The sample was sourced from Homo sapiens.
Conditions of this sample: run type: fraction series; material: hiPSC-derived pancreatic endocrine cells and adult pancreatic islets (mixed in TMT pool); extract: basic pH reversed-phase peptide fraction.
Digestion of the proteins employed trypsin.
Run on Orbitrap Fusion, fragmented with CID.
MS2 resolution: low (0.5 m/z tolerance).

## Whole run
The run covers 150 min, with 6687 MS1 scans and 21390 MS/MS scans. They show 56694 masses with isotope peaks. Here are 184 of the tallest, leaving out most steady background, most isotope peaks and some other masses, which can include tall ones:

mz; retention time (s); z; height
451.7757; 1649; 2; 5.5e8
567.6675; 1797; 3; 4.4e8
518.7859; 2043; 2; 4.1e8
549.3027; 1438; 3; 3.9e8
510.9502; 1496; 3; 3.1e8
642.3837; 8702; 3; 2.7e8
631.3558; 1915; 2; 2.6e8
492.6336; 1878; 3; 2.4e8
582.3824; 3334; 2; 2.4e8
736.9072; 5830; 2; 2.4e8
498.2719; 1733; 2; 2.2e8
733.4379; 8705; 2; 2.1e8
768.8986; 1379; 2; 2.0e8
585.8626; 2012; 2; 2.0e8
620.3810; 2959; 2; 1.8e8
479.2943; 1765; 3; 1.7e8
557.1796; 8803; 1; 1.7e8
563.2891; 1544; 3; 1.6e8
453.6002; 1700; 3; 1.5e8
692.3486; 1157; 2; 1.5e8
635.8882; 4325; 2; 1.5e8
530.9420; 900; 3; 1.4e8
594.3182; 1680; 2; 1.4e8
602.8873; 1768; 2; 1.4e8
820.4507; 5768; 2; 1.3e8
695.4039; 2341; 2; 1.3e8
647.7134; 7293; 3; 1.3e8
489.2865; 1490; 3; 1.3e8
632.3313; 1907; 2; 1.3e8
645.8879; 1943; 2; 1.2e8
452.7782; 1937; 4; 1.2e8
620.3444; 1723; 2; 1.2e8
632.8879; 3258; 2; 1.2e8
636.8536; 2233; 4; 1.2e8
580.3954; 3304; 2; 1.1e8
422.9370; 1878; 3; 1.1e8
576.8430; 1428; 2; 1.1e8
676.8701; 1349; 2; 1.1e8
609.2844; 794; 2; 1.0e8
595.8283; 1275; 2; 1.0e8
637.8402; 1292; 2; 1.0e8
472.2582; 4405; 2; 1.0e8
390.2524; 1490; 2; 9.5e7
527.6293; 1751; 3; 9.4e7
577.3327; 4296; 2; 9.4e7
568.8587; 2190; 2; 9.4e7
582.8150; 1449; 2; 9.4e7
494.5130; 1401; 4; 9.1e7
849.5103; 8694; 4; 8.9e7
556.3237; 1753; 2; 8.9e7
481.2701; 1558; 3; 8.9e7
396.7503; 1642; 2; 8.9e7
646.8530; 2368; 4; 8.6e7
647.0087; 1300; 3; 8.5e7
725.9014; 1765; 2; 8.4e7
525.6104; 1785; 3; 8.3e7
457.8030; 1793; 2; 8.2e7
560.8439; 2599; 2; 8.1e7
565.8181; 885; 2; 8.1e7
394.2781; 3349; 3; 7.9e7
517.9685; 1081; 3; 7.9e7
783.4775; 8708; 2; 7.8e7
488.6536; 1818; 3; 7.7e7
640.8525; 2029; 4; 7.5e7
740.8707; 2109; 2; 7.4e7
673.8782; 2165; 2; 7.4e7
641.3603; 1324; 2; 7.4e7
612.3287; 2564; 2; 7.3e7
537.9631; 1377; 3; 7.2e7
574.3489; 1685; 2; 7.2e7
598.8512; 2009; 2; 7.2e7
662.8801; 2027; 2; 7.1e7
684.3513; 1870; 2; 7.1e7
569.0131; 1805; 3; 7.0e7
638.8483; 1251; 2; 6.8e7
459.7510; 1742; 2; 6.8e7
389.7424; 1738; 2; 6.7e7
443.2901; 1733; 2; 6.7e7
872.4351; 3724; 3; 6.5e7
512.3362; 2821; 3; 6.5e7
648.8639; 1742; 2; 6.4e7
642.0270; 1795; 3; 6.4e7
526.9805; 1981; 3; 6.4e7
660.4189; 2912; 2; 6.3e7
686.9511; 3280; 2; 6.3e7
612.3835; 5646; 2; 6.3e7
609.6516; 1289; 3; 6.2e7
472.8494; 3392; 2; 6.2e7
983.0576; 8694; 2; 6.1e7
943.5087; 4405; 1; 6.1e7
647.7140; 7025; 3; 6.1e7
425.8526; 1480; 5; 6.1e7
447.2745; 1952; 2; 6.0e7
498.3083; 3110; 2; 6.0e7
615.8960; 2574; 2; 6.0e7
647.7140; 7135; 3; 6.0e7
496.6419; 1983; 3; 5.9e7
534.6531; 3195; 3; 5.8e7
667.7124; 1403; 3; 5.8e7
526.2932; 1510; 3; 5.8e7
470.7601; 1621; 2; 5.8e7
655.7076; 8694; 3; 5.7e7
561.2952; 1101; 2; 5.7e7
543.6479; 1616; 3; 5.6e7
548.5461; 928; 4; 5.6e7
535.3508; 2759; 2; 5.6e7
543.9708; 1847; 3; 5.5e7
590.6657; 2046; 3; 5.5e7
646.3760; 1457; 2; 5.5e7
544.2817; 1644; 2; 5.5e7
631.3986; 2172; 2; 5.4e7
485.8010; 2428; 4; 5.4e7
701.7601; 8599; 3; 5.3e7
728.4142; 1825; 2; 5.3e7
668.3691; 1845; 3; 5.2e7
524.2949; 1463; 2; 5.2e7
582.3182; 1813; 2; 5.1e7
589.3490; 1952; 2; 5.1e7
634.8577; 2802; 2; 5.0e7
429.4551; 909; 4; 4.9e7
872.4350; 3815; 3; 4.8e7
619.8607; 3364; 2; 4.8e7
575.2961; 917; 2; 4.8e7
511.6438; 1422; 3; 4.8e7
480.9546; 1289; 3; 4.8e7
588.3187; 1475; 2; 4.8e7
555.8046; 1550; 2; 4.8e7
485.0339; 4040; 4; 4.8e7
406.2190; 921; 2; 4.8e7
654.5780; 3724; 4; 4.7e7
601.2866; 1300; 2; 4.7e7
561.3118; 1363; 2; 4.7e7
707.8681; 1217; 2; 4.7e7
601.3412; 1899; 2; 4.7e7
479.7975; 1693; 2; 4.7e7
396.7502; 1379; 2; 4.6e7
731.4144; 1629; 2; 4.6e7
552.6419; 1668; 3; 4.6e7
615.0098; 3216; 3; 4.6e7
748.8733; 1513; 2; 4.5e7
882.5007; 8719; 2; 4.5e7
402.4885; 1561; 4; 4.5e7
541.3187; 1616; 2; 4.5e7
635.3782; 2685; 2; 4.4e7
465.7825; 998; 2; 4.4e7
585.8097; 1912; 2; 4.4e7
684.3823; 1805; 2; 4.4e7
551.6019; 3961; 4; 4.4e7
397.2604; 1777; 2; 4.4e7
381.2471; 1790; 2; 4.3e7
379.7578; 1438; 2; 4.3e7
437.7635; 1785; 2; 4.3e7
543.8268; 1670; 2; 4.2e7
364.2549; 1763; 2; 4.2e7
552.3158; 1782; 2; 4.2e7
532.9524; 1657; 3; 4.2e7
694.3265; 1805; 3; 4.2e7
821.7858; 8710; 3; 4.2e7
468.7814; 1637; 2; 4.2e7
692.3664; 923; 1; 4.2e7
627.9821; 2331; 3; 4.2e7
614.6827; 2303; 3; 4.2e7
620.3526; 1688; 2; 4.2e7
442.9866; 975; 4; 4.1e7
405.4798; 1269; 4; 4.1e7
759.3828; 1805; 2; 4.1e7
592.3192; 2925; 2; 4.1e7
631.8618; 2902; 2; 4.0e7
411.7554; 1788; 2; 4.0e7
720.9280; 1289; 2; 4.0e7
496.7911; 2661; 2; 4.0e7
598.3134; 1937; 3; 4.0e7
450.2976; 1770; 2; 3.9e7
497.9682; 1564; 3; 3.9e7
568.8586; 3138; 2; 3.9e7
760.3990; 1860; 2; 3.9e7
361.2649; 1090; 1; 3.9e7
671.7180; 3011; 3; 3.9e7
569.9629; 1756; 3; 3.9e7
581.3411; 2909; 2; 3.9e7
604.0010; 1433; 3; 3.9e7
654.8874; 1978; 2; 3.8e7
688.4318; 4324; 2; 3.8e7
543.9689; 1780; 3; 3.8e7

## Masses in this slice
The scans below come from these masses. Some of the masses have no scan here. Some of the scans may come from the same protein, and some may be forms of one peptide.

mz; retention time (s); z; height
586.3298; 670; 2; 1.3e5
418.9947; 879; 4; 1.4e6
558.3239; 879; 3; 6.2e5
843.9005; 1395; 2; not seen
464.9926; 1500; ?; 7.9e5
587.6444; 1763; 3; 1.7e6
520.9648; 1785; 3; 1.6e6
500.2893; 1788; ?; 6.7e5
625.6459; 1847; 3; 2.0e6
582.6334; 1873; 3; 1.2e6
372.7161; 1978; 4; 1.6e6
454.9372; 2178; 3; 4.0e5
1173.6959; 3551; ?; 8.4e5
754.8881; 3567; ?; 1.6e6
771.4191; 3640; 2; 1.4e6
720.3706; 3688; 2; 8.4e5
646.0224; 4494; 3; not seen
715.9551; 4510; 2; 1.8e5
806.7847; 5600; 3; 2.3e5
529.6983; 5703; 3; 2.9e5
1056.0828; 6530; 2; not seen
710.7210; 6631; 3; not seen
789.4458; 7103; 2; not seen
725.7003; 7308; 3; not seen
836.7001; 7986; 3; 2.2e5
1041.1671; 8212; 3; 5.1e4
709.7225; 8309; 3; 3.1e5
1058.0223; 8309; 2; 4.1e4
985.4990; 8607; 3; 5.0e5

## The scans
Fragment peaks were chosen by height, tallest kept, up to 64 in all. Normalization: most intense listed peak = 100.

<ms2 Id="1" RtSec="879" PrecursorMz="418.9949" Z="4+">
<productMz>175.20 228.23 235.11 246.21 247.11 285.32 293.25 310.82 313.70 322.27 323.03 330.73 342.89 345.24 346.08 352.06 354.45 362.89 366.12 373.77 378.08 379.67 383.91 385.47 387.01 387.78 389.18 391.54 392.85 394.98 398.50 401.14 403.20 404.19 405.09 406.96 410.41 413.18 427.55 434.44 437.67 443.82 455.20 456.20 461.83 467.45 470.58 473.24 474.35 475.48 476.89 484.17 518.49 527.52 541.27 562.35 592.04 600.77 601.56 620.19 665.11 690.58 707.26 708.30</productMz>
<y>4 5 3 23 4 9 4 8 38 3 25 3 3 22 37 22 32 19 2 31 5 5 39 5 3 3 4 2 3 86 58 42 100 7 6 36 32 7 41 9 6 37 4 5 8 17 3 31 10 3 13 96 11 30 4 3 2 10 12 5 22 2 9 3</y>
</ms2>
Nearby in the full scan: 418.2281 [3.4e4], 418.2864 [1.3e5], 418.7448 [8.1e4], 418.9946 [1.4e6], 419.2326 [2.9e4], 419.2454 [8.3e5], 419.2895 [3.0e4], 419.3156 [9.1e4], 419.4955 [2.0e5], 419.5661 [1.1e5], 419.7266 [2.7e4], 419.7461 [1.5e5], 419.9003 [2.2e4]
Interpreted peaks: 175.20 is y1+; 246.21 is y2+; 345.24 is y3+; 473.24 is y4+; 620.19 is y5+; 310.82 is y5++; 707.26 is y6+; 354.45 is y6++; 427.55 is b3++; 484.17 is b4++; 527.52 is b5++; 352.06 is b5+++; 600.77 is b6++; 401.14 is b6+++; 665.11 is b7++; 443.82 is b7+++; 476.89 is b8+++; 518.49 is b5-H2O++; 362.89 is b2++ or y9+++; 474.35 is y4+ M+1; 708.30 is y6+ M+1
Suggested sequence: (tmt)-K(tmt)HEISM(ox)QVAR
Certainty: almost certain
Next best: none

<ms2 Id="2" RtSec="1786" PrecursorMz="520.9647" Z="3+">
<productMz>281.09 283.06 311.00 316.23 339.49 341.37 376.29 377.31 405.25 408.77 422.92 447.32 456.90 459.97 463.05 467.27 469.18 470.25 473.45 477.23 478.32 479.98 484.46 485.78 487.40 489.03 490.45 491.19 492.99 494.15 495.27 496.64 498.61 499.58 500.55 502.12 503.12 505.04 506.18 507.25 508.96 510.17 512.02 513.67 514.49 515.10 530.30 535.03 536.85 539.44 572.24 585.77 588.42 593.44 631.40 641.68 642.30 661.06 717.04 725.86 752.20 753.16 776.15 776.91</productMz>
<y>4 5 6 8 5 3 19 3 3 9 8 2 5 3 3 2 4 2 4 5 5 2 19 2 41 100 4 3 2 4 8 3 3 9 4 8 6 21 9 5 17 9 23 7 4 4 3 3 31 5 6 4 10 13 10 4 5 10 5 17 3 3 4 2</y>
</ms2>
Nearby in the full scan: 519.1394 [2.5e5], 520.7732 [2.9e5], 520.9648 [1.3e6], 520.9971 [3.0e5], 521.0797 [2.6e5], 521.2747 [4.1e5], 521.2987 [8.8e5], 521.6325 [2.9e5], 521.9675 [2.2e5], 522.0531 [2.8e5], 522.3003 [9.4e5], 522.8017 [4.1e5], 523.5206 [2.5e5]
Interpreted peaks: 376.29 is y1+; 489.03 is y2+; 588.42 is y3+; 495.27 is b2+; 487.40 is b6++; 536.85 is b7++; 593.44 is b8++ or y8-H2O++; 377.31 is y1+ M+1
Suggested sequence: (tmt)-QHEGYEVLK(tmt)
Certainty: almost certain
Next best: none

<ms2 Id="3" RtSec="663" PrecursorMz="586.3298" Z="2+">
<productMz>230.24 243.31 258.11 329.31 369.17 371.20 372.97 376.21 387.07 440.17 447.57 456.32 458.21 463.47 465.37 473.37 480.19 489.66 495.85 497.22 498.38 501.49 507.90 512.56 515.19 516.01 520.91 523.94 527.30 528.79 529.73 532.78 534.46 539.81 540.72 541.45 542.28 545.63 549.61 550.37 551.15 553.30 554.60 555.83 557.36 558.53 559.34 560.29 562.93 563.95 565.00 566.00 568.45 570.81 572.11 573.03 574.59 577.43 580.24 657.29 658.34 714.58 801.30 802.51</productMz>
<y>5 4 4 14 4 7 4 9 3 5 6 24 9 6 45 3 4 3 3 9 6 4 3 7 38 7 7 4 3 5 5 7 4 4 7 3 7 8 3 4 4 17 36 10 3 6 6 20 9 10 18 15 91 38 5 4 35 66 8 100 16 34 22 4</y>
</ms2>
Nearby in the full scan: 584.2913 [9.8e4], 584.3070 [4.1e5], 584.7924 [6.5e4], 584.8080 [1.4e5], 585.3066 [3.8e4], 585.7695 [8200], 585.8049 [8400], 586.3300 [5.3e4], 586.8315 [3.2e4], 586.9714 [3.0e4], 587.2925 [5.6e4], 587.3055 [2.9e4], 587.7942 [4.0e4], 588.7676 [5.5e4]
Interpreted peaks: no assignments
Suggested sequence: not identified

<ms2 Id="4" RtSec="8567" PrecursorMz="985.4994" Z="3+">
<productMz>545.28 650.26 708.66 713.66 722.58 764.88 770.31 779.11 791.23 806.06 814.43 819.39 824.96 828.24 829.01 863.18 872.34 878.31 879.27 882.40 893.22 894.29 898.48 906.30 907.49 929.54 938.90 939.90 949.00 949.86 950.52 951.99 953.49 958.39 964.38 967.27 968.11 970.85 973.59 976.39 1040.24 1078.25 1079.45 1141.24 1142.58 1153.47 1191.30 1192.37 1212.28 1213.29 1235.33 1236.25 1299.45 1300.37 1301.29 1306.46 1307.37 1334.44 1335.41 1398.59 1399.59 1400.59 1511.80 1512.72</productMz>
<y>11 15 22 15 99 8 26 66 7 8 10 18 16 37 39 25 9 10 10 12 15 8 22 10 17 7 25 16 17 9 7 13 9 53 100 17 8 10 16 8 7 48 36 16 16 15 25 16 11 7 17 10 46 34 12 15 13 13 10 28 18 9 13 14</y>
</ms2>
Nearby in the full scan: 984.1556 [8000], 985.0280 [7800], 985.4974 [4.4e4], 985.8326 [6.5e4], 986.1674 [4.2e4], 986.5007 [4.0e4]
Interpreted peaks: 806.06 is y7+; 893.22 is y8+; 1040.24 is y9+; 1141.24 is y10+; 1212.28 is y11+; 1299.45 is y12+; 1398.59 is y13+; 824.96 is y15++; 882.40 is y16++; 938.90 is y17++; 545.28 is b3+; 906.30 is b6+; 1078.25 is b8+; 1191.30 is b9+; 722.58 is b11++; 779.11 is b12++; 828.24 is b13++; 907.49 is b15++; 958.39 is b16++; 1334.44 is b23++; 819.39 is b13-H2O++; 898.48 is b15-H2O++; 949.00 is b16-H2O++; 878.31 is a6+; 650.26 is y5+ or y12++; 1306.46 is b10+ or y24++; 894.29 is y8+ M+1; 1079.45 is b8+ M+1; 1192.37 is b9+ M+1; 1213.29 is y11+ M+1; 1300.37 is y12+ M+1; 1399.59 is y13+ M+1
Suggested sequence: (tmt)-LTTPTYGDLN(deam)HLVSATM(ox)SGVTTC(cam)LR
Certainty: highly likely
Next best: none

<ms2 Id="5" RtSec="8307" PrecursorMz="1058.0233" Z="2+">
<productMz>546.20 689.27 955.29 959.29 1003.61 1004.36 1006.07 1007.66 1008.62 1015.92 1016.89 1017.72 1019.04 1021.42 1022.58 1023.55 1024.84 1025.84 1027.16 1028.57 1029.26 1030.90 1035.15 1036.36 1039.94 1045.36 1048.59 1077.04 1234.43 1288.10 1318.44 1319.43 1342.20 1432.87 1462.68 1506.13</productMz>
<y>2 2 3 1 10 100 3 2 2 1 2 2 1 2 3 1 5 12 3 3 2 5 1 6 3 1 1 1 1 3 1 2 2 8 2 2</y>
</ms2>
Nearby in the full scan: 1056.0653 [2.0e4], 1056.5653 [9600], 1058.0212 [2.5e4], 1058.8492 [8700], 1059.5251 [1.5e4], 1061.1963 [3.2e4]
Interpreted peaks: no assignments
Suggested sequence: no reliable match

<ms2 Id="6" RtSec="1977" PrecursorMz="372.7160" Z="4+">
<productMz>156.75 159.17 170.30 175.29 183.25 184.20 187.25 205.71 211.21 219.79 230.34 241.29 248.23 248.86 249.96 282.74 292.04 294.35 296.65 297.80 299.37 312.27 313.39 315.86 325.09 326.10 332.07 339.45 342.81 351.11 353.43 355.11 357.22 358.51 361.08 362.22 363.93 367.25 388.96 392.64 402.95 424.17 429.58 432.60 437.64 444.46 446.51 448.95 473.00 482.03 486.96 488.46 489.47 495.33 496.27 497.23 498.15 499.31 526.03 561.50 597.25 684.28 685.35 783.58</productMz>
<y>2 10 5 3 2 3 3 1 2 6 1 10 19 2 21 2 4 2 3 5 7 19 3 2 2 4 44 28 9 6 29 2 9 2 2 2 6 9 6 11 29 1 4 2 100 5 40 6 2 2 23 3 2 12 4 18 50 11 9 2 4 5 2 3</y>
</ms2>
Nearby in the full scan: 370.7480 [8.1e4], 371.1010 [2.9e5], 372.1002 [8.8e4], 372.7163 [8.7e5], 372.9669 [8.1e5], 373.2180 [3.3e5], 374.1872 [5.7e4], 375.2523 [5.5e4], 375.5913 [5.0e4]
Interpreted peaks: 175.29 is y1+; 312.27 is y2+; 498.15 is y3+; 249.96 is y3++; 597.25 is y4+; 684.28 is y5+; 342.81 is y5++; 783.58 is y6+; 392.64 is y6++; 448.95 is y7++; 497.23 is y8++; 332.07 is y8+++; 526.03 is y9++; 561.50 is y10++; 367.25 is b1+; 495.33 is b3+; 248.23 is b3++; 353.43 is b5++; 402.95 is b6++; 446.51 is b7++; 486.96 is b8-H2O++; 159.17 is Imm-W; 496.27 is b3+ M+1; 499.31 is y3+ M+1; 685.35 is y5+ M+1
Suggested sequence: (tmt)-HAGPIVSVWHR
Certainty: almost certain
Next best: none

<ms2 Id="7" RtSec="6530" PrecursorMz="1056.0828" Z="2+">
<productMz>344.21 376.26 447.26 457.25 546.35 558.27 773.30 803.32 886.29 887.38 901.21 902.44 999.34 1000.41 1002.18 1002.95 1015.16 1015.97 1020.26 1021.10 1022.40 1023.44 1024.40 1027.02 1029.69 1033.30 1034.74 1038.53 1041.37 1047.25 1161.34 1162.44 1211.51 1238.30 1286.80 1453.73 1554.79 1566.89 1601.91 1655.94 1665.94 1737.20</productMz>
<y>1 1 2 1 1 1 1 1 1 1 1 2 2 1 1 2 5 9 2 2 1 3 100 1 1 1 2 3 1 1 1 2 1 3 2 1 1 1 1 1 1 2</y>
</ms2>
Interpreted peaks: no assignments
Suggested sequence: (tmt)-NLTTNQFLM(ox)QEVAK(tmt)
Certainty: highly likely
Next best: none

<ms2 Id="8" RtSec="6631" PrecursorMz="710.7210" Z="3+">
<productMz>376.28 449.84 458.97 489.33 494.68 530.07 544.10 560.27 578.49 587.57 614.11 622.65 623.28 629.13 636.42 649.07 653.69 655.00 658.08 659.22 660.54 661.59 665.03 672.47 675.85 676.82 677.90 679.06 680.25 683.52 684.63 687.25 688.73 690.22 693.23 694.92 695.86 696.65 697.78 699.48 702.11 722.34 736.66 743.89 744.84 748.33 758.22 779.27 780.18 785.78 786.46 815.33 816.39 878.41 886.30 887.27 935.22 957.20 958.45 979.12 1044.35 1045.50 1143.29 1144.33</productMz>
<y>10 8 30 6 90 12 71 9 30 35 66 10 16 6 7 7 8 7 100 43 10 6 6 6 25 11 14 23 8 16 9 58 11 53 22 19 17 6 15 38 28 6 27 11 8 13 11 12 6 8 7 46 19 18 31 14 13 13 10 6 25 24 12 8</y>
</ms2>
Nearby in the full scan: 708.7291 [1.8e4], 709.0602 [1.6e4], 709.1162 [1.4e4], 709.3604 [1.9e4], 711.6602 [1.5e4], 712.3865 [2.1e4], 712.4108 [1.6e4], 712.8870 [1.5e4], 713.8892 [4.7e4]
Interpreted peaks: 560.27 is y5+; 758.22 is y7+; 815.33 is y8+; 957.20 is y10+; 1044.35 is y11+; 779.27 is b5+; 458.97 is b6++; 494.68 is b7++; 544.10 is b8++; 587.57 is b9++; 622.65 is b10++; 658.08 is b11++; 687.25 is b12++; 736.66 is b13++; 785.78 is b14++; 878.41 is b16++; 935.22 is b17++; 886.30 is y9+ or y18++; 780.18 is b5+ M+1; 816.39 is y8+ M+1
Suggested sequence: (tmt)-ETAFTHAVSAAGVVNAISR
Certainty: almost certain
Next best: none

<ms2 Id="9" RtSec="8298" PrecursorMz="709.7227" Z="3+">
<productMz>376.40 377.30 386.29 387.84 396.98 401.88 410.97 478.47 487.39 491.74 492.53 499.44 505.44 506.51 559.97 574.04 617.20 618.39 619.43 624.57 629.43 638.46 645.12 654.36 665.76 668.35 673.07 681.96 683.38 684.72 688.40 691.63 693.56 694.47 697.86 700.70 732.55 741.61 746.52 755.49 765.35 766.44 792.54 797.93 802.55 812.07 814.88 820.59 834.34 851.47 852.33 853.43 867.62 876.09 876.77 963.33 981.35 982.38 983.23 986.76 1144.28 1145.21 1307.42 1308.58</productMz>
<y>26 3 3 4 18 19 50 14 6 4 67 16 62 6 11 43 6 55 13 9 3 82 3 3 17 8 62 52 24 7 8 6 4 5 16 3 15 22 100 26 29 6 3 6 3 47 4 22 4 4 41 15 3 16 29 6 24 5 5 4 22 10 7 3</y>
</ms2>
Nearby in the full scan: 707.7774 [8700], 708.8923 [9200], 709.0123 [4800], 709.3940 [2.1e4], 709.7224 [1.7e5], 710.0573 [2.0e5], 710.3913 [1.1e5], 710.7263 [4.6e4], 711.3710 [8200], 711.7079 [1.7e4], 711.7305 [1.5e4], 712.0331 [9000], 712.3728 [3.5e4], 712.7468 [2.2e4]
Interpreted peaks: 376.40 is y1+; 505.44 is y2+; 618.39 is y3+; 765.35 is y4+; 852.33 is y5+; 981.35 is y6+; 654.36 is y8++; 814.88 is y11++; 386.29 is b2+; 499.44 is b3+; 683.38 is b5+; 820.59 is b6+; 410.97 is b6++; 492.53 is b7++; 574.04 is b8++; 638.46 is b9++; 681.96 is b10++; 755.49 is b11++; 812.07 is b12++; 876.77 is b13++; 487.39 is y2-H2O+; 629.43 is b9-H2O++; 673.07 is b10-H2O++; 746.52 is b11-H2O++; 377.30 is y1+ M+1; 506.51 is y2+ M+1; 619.43 is y3+ M+1; 853.43 is y5+ M+1; 982.38 is y6+ M+1
Suggested sequence: (tmt)-GVLPSHYYESFLEK(tmt)
Certainty: almost certain
Next best: none

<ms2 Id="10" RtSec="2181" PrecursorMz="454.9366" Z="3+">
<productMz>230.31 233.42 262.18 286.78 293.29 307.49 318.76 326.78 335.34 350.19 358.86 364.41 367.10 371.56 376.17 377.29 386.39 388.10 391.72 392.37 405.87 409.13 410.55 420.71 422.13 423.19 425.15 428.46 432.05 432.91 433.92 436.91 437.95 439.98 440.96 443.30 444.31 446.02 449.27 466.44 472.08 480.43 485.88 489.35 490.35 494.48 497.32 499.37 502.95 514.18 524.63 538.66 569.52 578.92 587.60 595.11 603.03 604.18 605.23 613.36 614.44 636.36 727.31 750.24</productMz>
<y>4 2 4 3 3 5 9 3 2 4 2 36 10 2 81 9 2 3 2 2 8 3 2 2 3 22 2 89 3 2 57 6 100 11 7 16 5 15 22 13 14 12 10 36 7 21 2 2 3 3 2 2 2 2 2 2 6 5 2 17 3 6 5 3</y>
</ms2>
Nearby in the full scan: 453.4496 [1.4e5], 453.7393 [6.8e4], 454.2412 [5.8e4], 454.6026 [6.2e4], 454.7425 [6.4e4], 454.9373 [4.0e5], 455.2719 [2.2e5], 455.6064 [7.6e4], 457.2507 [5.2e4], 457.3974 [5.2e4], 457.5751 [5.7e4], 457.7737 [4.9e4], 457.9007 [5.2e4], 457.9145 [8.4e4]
Interpreted peaks: 376.17 is y1+; 489.35 is y2+; 636.36 is y3+; 318.76 is y3++; 613.36 is b3+; 727.31 is b4+; 364.41 is b4++; 437.95 is b5++; 494.48 is b6++; 367.10 is b1+ or y4-NH3++; 377.29 is y1+ M+1; 490.35 is y2+ M+1; 614.44 is b3+ M+1
Suggested sequence: (tmt)-HVFNM(ox)LK(tmt)
Certainty: almost certain
Next best: none

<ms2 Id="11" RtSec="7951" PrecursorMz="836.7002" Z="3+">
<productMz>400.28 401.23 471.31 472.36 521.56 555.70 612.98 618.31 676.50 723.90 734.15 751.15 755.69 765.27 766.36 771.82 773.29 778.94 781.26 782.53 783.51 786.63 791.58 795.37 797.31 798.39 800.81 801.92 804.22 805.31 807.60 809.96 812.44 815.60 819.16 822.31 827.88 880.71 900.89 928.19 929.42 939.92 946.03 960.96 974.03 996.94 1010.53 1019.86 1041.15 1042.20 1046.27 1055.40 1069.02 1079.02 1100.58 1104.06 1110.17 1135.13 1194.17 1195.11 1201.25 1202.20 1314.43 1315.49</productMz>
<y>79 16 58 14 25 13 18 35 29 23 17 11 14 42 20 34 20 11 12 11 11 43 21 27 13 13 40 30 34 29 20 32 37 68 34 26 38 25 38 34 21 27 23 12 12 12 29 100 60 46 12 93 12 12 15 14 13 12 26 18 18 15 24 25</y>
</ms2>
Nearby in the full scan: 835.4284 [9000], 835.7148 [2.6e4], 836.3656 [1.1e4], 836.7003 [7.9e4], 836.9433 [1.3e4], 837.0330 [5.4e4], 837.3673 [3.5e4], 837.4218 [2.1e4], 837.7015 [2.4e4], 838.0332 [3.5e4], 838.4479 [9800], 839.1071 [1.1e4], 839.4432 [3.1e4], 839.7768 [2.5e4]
Interpreted peaks: 400.28 is y3+; 471.31 is y4+; 618.31 is y5+; 804.22 is y6+; 734.15 is y11++; 765.27 is b5+; 1314.43 is b9+; 946.03 is b13++; 1019.86 is b14++; 1055.40 is b15++; 401.23 is y3+ M+1; 472.36 is y4+ M+1; 766.36 is b5+ M+1
Suggested sequence: (tmt)-DAGYEYLC(cam)IDDC(cam)WM(ox)APQR
Certainty: almost certain
Next best: none

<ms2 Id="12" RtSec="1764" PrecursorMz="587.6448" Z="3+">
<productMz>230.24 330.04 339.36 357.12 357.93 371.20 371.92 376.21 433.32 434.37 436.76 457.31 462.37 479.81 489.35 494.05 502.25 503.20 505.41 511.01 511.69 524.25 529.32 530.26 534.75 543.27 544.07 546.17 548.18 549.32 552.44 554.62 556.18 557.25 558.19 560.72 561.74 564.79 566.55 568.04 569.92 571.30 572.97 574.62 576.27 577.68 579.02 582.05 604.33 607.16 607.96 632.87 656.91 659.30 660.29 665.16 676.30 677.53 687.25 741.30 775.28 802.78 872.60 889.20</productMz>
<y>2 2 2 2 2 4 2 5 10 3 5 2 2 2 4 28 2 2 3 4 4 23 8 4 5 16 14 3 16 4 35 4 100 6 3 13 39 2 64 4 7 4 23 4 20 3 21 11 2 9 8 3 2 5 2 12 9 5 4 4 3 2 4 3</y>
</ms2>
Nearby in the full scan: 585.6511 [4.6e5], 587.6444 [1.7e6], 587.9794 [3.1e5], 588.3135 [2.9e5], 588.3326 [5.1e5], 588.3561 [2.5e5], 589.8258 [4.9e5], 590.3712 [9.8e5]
Interpreted peaks: 376.21 is y1+; 433.32 is y2+; 548.18 is y3+; 676.30 is y4+; 775.28 is y5+; 579.02 is y8++; 457.31 is b2+; 604.33 is b3+; 741.30 is b4+; 494.05 is b6++; 543.27 is b7++; 607.16 is b8++; 665.16 is b9++; 576.27 is a3+; 434.37 is y2+ M+1; 549.32 is y3+ M+1
Suggested sequence: (tmt)-LNM(ox)HMNVQN(deam)GK(tmt)
Certainty: almost certain
Next best: none

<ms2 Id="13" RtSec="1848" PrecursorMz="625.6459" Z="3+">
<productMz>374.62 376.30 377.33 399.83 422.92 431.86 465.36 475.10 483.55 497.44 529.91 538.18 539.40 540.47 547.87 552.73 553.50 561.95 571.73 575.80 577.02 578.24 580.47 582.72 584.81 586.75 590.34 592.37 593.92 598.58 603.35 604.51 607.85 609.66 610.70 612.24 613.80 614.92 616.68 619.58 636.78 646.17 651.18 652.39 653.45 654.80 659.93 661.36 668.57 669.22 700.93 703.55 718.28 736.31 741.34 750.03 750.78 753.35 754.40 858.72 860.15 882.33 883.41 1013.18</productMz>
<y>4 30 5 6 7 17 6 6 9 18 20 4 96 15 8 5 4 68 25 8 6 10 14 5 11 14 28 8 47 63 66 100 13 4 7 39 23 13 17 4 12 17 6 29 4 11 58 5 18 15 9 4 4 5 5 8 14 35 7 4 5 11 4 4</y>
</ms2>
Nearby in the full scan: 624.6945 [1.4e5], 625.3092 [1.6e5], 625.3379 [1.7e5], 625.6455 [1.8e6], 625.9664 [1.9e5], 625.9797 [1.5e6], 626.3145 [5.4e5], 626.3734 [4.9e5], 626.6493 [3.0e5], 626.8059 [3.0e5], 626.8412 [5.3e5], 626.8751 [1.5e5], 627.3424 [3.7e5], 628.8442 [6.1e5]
Interpreted peaks: 376.30 is y1+; 539.40 is y2+; 652.39 is y3+; 753.35 is y4+; 882.33 is y5+; 607.85 is y8++; 750.03 is y10++; 661.36 is b3+; 431.86 is b5++; 497.44 is b6++; 561.95 is b7++; 612.24 is b8++; 669.22 is b9++; 750.78 is b10++; 603.35 is b8-H2O++; 659.93 is b9-H2O++; 540.47 is y2+ M+1; 653.45 is y3+ M+1; 754.40 is y4+ M+1; 883.41 is y5+ M+1
Suggested sequence: (tmt)-M(ox)M(ox)HSNMETLYK(tmt)
Certainty: almost certain
Next best: none

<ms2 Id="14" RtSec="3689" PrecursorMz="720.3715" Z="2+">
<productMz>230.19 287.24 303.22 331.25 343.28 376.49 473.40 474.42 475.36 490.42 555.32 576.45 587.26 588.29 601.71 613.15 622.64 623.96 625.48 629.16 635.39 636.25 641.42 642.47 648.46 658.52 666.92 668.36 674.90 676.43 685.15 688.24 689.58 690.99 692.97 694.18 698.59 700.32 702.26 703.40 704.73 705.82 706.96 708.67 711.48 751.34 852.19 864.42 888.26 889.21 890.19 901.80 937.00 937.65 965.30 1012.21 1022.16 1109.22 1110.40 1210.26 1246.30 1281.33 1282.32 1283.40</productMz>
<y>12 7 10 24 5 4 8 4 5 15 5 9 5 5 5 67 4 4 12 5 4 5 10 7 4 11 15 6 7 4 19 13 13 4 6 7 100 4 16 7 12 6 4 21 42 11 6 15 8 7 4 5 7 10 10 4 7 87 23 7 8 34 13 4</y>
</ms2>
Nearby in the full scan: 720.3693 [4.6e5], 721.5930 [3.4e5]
Interpreted peaks: 475.36 is y4+; 576.45 is y5+; 689.58 is y6+; 1109.22 is y9+; 555.32 is y9++; 331.25 is b1+; 588.29 is b3+; 751.34 is b4+; 864.42 is b5+; 965.30 is b6+; 303.22 is a1+; 711.48 is precursor-H2O++; 1110.40 is y9+ M+1
Suggested sequence: (tmt)-TPC(cam)YITGWGR
Certainty: almost certain
Next best: none

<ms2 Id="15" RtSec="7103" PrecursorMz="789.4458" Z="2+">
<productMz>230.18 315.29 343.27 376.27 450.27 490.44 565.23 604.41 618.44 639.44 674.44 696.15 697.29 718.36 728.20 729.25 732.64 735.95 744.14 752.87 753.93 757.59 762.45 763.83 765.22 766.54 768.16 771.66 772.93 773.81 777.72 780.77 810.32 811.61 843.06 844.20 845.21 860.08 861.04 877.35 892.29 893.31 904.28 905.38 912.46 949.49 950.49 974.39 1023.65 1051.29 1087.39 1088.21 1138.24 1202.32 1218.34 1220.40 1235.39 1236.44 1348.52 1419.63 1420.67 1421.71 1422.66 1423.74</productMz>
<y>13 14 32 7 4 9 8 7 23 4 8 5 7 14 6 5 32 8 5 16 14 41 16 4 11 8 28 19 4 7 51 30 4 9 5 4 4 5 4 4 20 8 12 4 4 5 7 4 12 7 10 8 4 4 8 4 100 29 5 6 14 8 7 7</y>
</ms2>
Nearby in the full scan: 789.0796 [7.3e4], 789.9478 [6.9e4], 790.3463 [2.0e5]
Interpreted peaks: 376.27 is y1+; 490.44 is y2+; 604.41 is y3+; 718.36 is y4+; 904.28 is y5+; 1235.39 is y8+; 618.44 is y8++; 343.27 is b1+; 674.44 is b4+; 974.39 is b6+; 315.29 is a1+; 780.77 is precursor-H2O++; 905.38 is y5+ M+1; 1236.44 is y8+ M+1
Suggested sequence: (tmt)-LPSFWNNNK(tmt)
Certainty: almost certain
Next best: none

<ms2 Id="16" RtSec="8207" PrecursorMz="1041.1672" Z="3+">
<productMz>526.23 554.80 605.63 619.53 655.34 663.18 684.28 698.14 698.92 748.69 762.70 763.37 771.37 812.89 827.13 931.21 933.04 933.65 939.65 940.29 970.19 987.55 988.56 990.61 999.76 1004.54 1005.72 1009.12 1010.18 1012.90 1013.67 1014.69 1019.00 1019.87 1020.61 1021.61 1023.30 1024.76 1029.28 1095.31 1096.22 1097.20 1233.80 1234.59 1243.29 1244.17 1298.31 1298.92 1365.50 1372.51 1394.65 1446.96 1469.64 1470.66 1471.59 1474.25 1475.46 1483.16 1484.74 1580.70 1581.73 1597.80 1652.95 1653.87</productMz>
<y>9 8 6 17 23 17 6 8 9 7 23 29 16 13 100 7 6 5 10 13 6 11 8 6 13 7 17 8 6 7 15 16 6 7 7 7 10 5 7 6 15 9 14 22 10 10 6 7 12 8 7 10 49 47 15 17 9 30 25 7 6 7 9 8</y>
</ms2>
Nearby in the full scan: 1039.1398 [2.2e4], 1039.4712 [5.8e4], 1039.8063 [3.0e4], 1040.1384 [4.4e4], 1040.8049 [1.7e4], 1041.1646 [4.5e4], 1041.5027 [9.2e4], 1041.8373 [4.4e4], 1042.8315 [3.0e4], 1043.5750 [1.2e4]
Interpreted peaks: 526.23 is y4+; 655.34 is y5+; 1372.51 is y10+; 1469.64 is y11+; 1597.80 is y12+; 1365.50 is y20++; 554.80 is b5++; 619.53 is b6++; 663.18 is b7++; 763.37 is b9++; 1652.95 is b10+; 827.13 is b10++; 940.29 is b12++; 1013.67 is b13++; 1095.31 is b14++; 1298.92 is b17++; 1474.25 is b20++; 1580.70 is y12-NH3+; 931.21 is b12-H2O++; 1004.54 is b13-H2O++; 1470.66 is y11+ M+1; 1581.73 is y12-NH3+ M+1; 1653.87 is b10+ M+1
Suggested sequence: (tmt)-YTQK(tmt)EESAEQPEFYYDEFGFR
Certainty: almost certain
Next best: none

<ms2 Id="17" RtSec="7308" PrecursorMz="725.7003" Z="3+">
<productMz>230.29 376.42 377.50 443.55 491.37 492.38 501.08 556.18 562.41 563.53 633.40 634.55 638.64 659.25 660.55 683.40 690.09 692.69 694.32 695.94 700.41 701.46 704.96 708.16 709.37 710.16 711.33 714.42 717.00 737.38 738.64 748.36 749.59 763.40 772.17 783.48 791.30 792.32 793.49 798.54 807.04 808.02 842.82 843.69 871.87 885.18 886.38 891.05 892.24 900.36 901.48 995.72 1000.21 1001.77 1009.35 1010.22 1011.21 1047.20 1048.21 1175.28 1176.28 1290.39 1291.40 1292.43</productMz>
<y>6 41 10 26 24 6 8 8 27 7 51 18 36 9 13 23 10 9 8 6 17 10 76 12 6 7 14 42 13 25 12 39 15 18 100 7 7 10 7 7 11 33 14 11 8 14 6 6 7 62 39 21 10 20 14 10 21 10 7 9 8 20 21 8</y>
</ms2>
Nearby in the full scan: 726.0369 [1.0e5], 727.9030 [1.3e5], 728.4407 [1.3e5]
Interpreted peaks: 376.42 is y1+; 562.41 is y3+; 633.40 is y4+; 748.36 is y5+; 443.55 is y6++; 501.08 is y7++; 638.64 is y9++; 871.87 is y13++; 737.38 is b5+; 714.42 is b10++; 772.17 is b11++; 798.54 is b12-H2O++; 491.37 is y2+ or b3+; 842.82 is y12++ or b13++; 900.36 is b14++ or b6+; 377.50 is y1+ M+1; 563.53 is y3+ M+1; 634.55 is y4+ M+1
Suggested sequence: (tmt)-GFGFVYFQN(deam)HDAADK(tmt)
Certainty: more likely than not
Next best: none

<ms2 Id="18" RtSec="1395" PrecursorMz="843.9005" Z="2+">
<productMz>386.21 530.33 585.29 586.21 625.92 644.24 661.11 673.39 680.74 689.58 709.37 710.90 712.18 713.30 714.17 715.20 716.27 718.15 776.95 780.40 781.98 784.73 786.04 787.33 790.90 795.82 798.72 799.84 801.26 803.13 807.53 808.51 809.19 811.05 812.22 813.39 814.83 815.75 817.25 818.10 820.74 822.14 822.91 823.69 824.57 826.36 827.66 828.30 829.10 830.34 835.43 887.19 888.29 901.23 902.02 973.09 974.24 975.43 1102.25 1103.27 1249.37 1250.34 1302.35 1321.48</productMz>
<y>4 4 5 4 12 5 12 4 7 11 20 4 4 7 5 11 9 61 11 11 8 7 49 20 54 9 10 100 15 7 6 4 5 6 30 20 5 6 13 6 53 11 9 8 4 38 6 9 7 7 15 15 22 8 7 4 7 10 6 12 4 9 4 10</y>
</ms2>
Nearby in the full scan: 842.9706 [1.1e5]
Interpreted peaks: 799.84 is y8+; 901.23 is y9+; 644.24 is b5+; 715.20 is b6+; 786.04 is b7+; 887.19 is b8+; 974.24 is b9+; 1102.25 is b10+; 1249.37 is b11+; 781.98 is y8-H2O+; 625.92 is b5-H2O+; 1302.35 is b12-H2O+; 835.43 is precursor-NH3++
Suggested sequence: (tmt)-GVGSNAATSQM(ox)AGGYA
Certainty: almost certain
Next best: none

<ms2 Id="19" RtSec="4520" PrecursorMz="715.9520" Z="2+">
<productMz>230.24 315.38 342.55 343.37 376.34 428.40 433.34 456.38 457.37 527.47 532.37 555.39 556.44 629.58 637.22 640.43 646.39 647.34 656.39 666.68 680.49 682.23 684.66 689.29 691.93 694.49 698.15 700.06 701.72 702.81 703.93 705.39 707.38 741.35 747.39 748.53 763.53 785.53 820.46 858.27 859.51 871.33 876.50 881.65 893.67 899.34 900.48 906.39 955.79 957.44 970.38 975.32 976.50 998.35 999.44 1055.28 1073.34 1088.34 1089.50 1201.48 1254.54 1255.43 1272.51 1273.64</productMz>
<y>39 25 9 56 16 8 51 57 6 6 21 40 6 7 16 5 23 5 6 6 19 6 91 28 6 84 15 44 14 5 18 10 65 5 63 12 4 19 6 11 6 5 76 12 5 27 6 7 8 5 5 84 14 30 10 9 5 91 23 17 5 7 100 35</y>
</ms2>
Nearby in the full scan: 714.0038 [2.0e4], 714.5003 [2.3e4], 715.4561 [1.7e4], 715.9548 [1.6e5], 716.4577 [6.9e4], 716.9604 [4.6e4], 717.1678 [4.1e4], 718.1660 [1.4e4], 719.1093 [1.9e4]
Interpreted peaks: 376.34 is y1+; 433.34 is y2+; 532.37 is y3+; 646.39 is y4+; 747.39 is y5+; 876.50 is y6+; 975.32 is y7+; 1088.34 is y8+; 343.37 is b1+; 456.38 is b2+; 555.39 is b3+; 684.66 is b4+; 785.53 is b5+; 899.34 is b6+; 957.44 is y7-H2O+; 881.65 is b6-H2O+; 315.38 is a1+; 428.40 is a2+; 527.47 is a3+; 656.39 is a4+; 707.38 is precursor-H2O++; 457.37 is b2+ M+1; 556.44 is b3+ M+1; 647.34 is y4+ M+1; 748.53 is y5+ M+1; 900.48 is b6+ M+1; 976.50 is y7+ M+1; 1089.50 is y8+ M+1
Suggested sequence: (tmt)-IIVETNVGK(tmt)
Certainty: almost certain
Next best: none

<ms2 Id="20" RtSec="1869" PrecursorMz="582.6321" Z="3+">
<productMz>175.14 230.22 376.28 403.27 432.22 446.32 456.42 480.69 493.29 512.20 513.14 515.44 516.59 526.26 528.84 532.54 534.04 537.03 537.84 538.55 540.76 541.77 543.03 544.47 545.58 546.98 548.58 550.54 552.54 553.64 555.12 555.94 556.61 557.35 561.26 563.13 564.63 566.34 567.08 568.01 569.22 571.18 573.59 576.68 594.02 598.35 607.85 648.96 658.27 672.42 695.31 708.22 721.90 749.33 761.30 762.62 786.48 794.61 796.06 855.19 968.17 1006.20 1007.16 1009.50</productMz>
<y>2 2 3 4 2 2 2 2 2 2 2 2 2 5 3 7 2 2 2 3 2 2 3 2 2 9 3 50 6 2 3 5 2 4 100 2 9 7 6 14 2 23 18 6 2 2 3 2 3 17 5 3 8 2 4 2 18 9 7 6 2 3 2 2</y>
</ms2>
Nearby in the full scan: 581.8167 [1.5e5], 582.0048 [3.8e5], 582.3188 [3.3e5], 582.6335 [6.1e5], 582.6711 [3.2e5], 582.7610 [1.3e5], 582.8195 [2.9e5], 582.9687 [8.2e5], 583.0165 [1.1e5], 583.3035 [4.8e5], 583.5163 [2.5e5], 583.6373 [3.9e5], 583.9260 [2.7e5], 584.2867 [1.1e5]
Interpreted peaks: 403.27 is y3+; 695.31 is y5+; 566.34 is y8++; 526.26 is b6++; 672.42 is b8++; 721.90 is b9++; 786.48 is b10++
Suggested sequence: (tmt)-RQTYLC(cam)YEVER
Certainty: almost certain
Next best: none

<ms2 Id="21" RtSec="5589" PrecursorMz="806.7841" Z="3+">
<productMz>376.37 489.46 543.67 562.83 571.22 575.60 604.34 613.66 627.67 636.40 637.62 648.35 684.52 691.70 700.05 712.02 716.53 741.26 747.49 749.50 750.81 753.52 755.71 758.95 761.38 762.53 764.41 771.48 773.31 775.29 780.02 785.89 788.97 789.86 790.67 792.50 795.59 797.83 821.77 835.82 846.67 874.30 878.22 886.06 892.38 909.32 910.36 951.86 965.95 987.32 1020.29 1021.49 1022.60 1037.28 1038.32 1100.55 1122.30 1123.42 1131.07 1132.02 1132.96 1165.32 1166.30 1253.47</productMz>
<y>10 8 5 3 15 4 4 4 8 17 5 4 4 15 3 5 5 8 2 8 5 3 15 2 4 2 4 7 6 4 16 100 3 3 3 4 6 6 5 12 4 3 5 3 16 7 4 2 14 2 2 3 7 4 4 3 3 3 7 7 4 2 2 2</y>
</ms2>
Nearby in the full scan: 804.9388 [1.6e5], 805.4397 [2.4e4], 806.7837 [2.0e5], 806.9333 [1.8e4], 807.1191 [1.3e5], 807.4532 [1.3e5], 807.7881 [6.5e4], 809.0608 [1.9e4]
Interpreted peaks: 376.37 is y1+; 489.46 is y2+; 636.40 is y3+; 749.50 is y4+; 627.67 is b10++; 691.70 is b11++; 755.71 is b12++; 835.82 is b13++; 965.95 is b15++; 571.22 is b3+ or b9++; 892.38 is b14++ or y5-NH3+
Suggested sequence: (tmt)-QRGPEAASNIQQC(cam)LFLK(tmt)
Certainty: almost certain
Next best: none

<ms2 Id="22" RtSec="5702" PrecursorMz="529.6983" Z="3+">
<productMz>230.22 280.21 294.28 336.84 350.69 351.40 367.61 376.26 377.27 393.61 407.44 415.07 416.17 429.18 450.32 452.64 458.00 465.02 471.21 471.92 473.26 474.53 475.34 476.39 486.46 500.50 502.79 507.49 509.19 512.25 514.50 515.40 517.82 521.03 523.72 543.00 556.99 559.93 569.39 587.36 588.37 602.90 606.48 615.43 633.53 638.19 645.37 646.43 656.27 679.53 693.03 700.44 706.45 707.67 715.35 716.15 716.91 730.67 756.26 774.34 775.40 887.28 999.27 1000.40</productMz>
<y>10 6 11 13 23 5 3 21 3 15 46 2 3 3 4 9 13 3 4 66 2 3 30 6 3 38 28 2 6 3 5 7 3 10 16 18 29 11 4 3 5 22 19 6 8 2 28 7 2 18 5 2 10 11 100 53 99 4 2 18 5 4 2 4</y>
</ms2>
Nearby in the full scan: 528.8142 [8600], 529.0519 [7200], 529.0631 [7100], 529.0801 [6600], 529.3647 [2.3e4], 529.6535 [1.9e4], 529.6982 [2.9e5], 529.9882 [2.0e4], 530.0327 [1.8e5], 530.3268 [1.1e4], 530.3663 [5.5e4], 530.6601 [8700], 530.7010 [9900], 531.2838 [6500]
Interpreted peaks: 376.26 is y1+; 475.34 is y2+; 645.37 is y4+; 774.34 is y5+; 500.50 is y7++; 587.36 is b1+; 294.28 is b1++; 700.44 is b2+; 350.69 is b2++; 407.44 is b3++; 471.92 is b4++; 556.99 is b6++; 606.48 is b7++; 523.72 is precursor-H2O+++; 377.27 is y1+ M+1; 476.39 is y2+ M+1; 646.43 is y4+ M+1; 775.40 is y5+ M+1
Suggested sequence: (tmt)-K(tmt)LLELGVK(tmt)
Certainty: about even
Next best: (tmt)-K(tmt)LLEGIVK(tmt) - about even
The fragments do not clearly separate these candidates.

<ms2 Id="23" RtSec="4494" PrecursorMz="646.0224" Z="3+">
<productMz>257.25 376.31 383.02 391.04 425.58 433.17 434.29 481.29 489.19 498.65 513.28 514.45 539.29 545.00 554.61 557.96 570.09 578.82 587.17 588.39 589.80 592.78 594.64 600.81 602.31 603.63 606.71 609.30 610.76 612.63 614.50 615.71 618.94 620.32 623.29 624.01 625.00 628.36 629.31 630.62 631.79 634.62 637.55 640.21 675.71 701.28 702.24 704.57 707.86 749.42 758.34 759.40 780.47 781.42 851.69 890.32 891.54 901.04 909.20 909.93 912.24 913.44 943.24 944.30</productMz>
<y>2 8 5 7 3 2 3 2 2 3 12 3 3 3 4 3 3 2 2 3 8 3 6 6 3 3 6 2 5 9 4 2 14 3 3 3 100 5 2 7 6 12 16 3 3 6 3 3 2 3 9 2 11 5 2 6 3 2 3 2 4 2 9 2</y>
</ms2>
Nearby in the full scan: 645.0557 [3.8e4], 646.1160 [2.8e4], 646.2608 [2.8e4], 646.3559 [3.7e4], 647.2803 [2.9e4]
Interpreted peaks: 376.31 is y1+; 513.28 is y2+; 780.47 is y5+; 589.80 is y9++; 701.28 is b4+; 758.34 is b5+; 514.45 is y2+ M+1; 702.24 is b4+ M+1; 759.40 is b5+ M+1; 781.42 is y5+ M+1
Suggested sequence: (tmt)-DGWLGPGPM(ox)PAVHK(tmt)
Certainty: almost certain
Next best: none

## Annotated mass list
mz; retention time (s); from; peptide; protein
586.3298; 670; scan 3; unlabelled; -
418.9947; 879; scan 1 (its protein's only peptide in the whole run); (tmt)-K(tmt)HEISM(ox)QVAR; AGPAT4 (rests on one peptide)
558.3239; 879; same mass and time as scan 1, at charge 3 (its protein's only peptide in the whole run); (tmt)-K(tmt)HEISM(ox)QVAR; AGPAT4 (rests on one peptide)
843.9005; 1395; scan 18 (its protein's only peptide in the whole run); (tmt)-GVGSNAATSQM(ox)AGGYA; PLLP (rests on one peptide)
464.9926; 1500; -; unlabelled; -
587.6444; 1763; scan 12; (tmt)-LNM(ox)HMNVQN(deam)GK(tmt); APP
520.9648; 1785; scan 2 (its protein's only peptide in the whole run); (tmt)-QHEGYEVLK(tmt); C1QL3 (rests on one peptide)
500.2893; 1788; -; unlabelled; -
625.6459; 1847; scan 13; (tmt)-M(ox)M(ox)HSNMETLYK(tmt); DIAPH1
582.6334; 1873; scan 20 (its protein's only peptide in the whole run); (tmt)-RQTYLC(cam)YEVER; APOBEC3B (rests on one peptide)
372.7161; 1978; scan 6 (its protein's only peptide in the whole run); (tmt)-HAGPIVSVWHR; RPRD1B (rests on one peptide)
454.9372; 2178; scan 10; (tmt)-HVFNM(ox)LK(tmt); APP
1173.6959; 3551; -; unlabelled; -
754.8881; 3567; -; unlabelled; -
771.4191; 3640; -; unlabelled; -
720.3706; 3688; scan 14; (tmt)-TPC(cam)YITGWGR; CELA3A (or a close relative)
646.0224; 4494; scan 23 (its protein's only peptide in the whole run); (tmt)-DGWLGPGPM(ox)PAVHK(tmt); LCOR (rests on one peptide)
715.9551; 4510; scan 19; (tmt)-IIVETNVGK(tmt); PNLIP
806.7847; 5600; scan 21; (tmt)-QRGPEAASNIQQC(cam)LFLK(tmt); TRIM32
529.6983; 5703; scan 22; (tmt)-K(tmt)LLELGVK(tmt) (only a guess); -
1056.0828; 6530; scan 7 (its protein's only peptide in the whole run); (tmt)-NLTTNQFLM(ox)QEVAK(tmt); FAM120C (rests on one peptide)
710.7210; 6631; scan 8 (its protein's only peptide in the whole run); (tmt)-ETAFTHAVSAAGVVNAISR; WNT5B (rests on one peptide)
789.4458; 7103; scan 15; (tmt)-LPSFWNNNK(tmt); CPM
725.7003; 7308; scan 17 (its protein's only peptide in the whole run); (tmt)-GFGFVYFQN(deam)HDAADK(tmt) (uncertain); HNRNPA0, if the peptide is right (rests on one peptide)
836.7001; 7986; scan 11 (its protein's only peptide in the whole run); (tmt)-DAGYEYLC(cam)IDDC(cam)WM(ox)APQR; GLA (rests on one peptide)
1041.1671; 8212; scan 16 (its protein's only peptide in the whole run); (tmt)-YTQK(tmt)EESAEQPEFYYDEFGFR; SGSM3 (rests on one peptide)
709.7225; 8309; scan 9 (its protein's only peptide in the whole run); (tmt)-GVLPSHYYESFLEK(tmt); STAP2 (rests on one peptide)
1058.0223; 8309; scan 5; unlabelled; -
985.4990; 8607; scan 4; (tmt)-LTTPTYGDLN(deam)HLVSATM(ox)SGVTTC(cam)LR; TUBB4B (or a close relative)

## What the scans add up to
- Scans 10 and 12: 2 peptides of Amyloid-beta precursor protein (APP, P05067). These scans cover residues 41-51 and 489-495 of its 770 residues.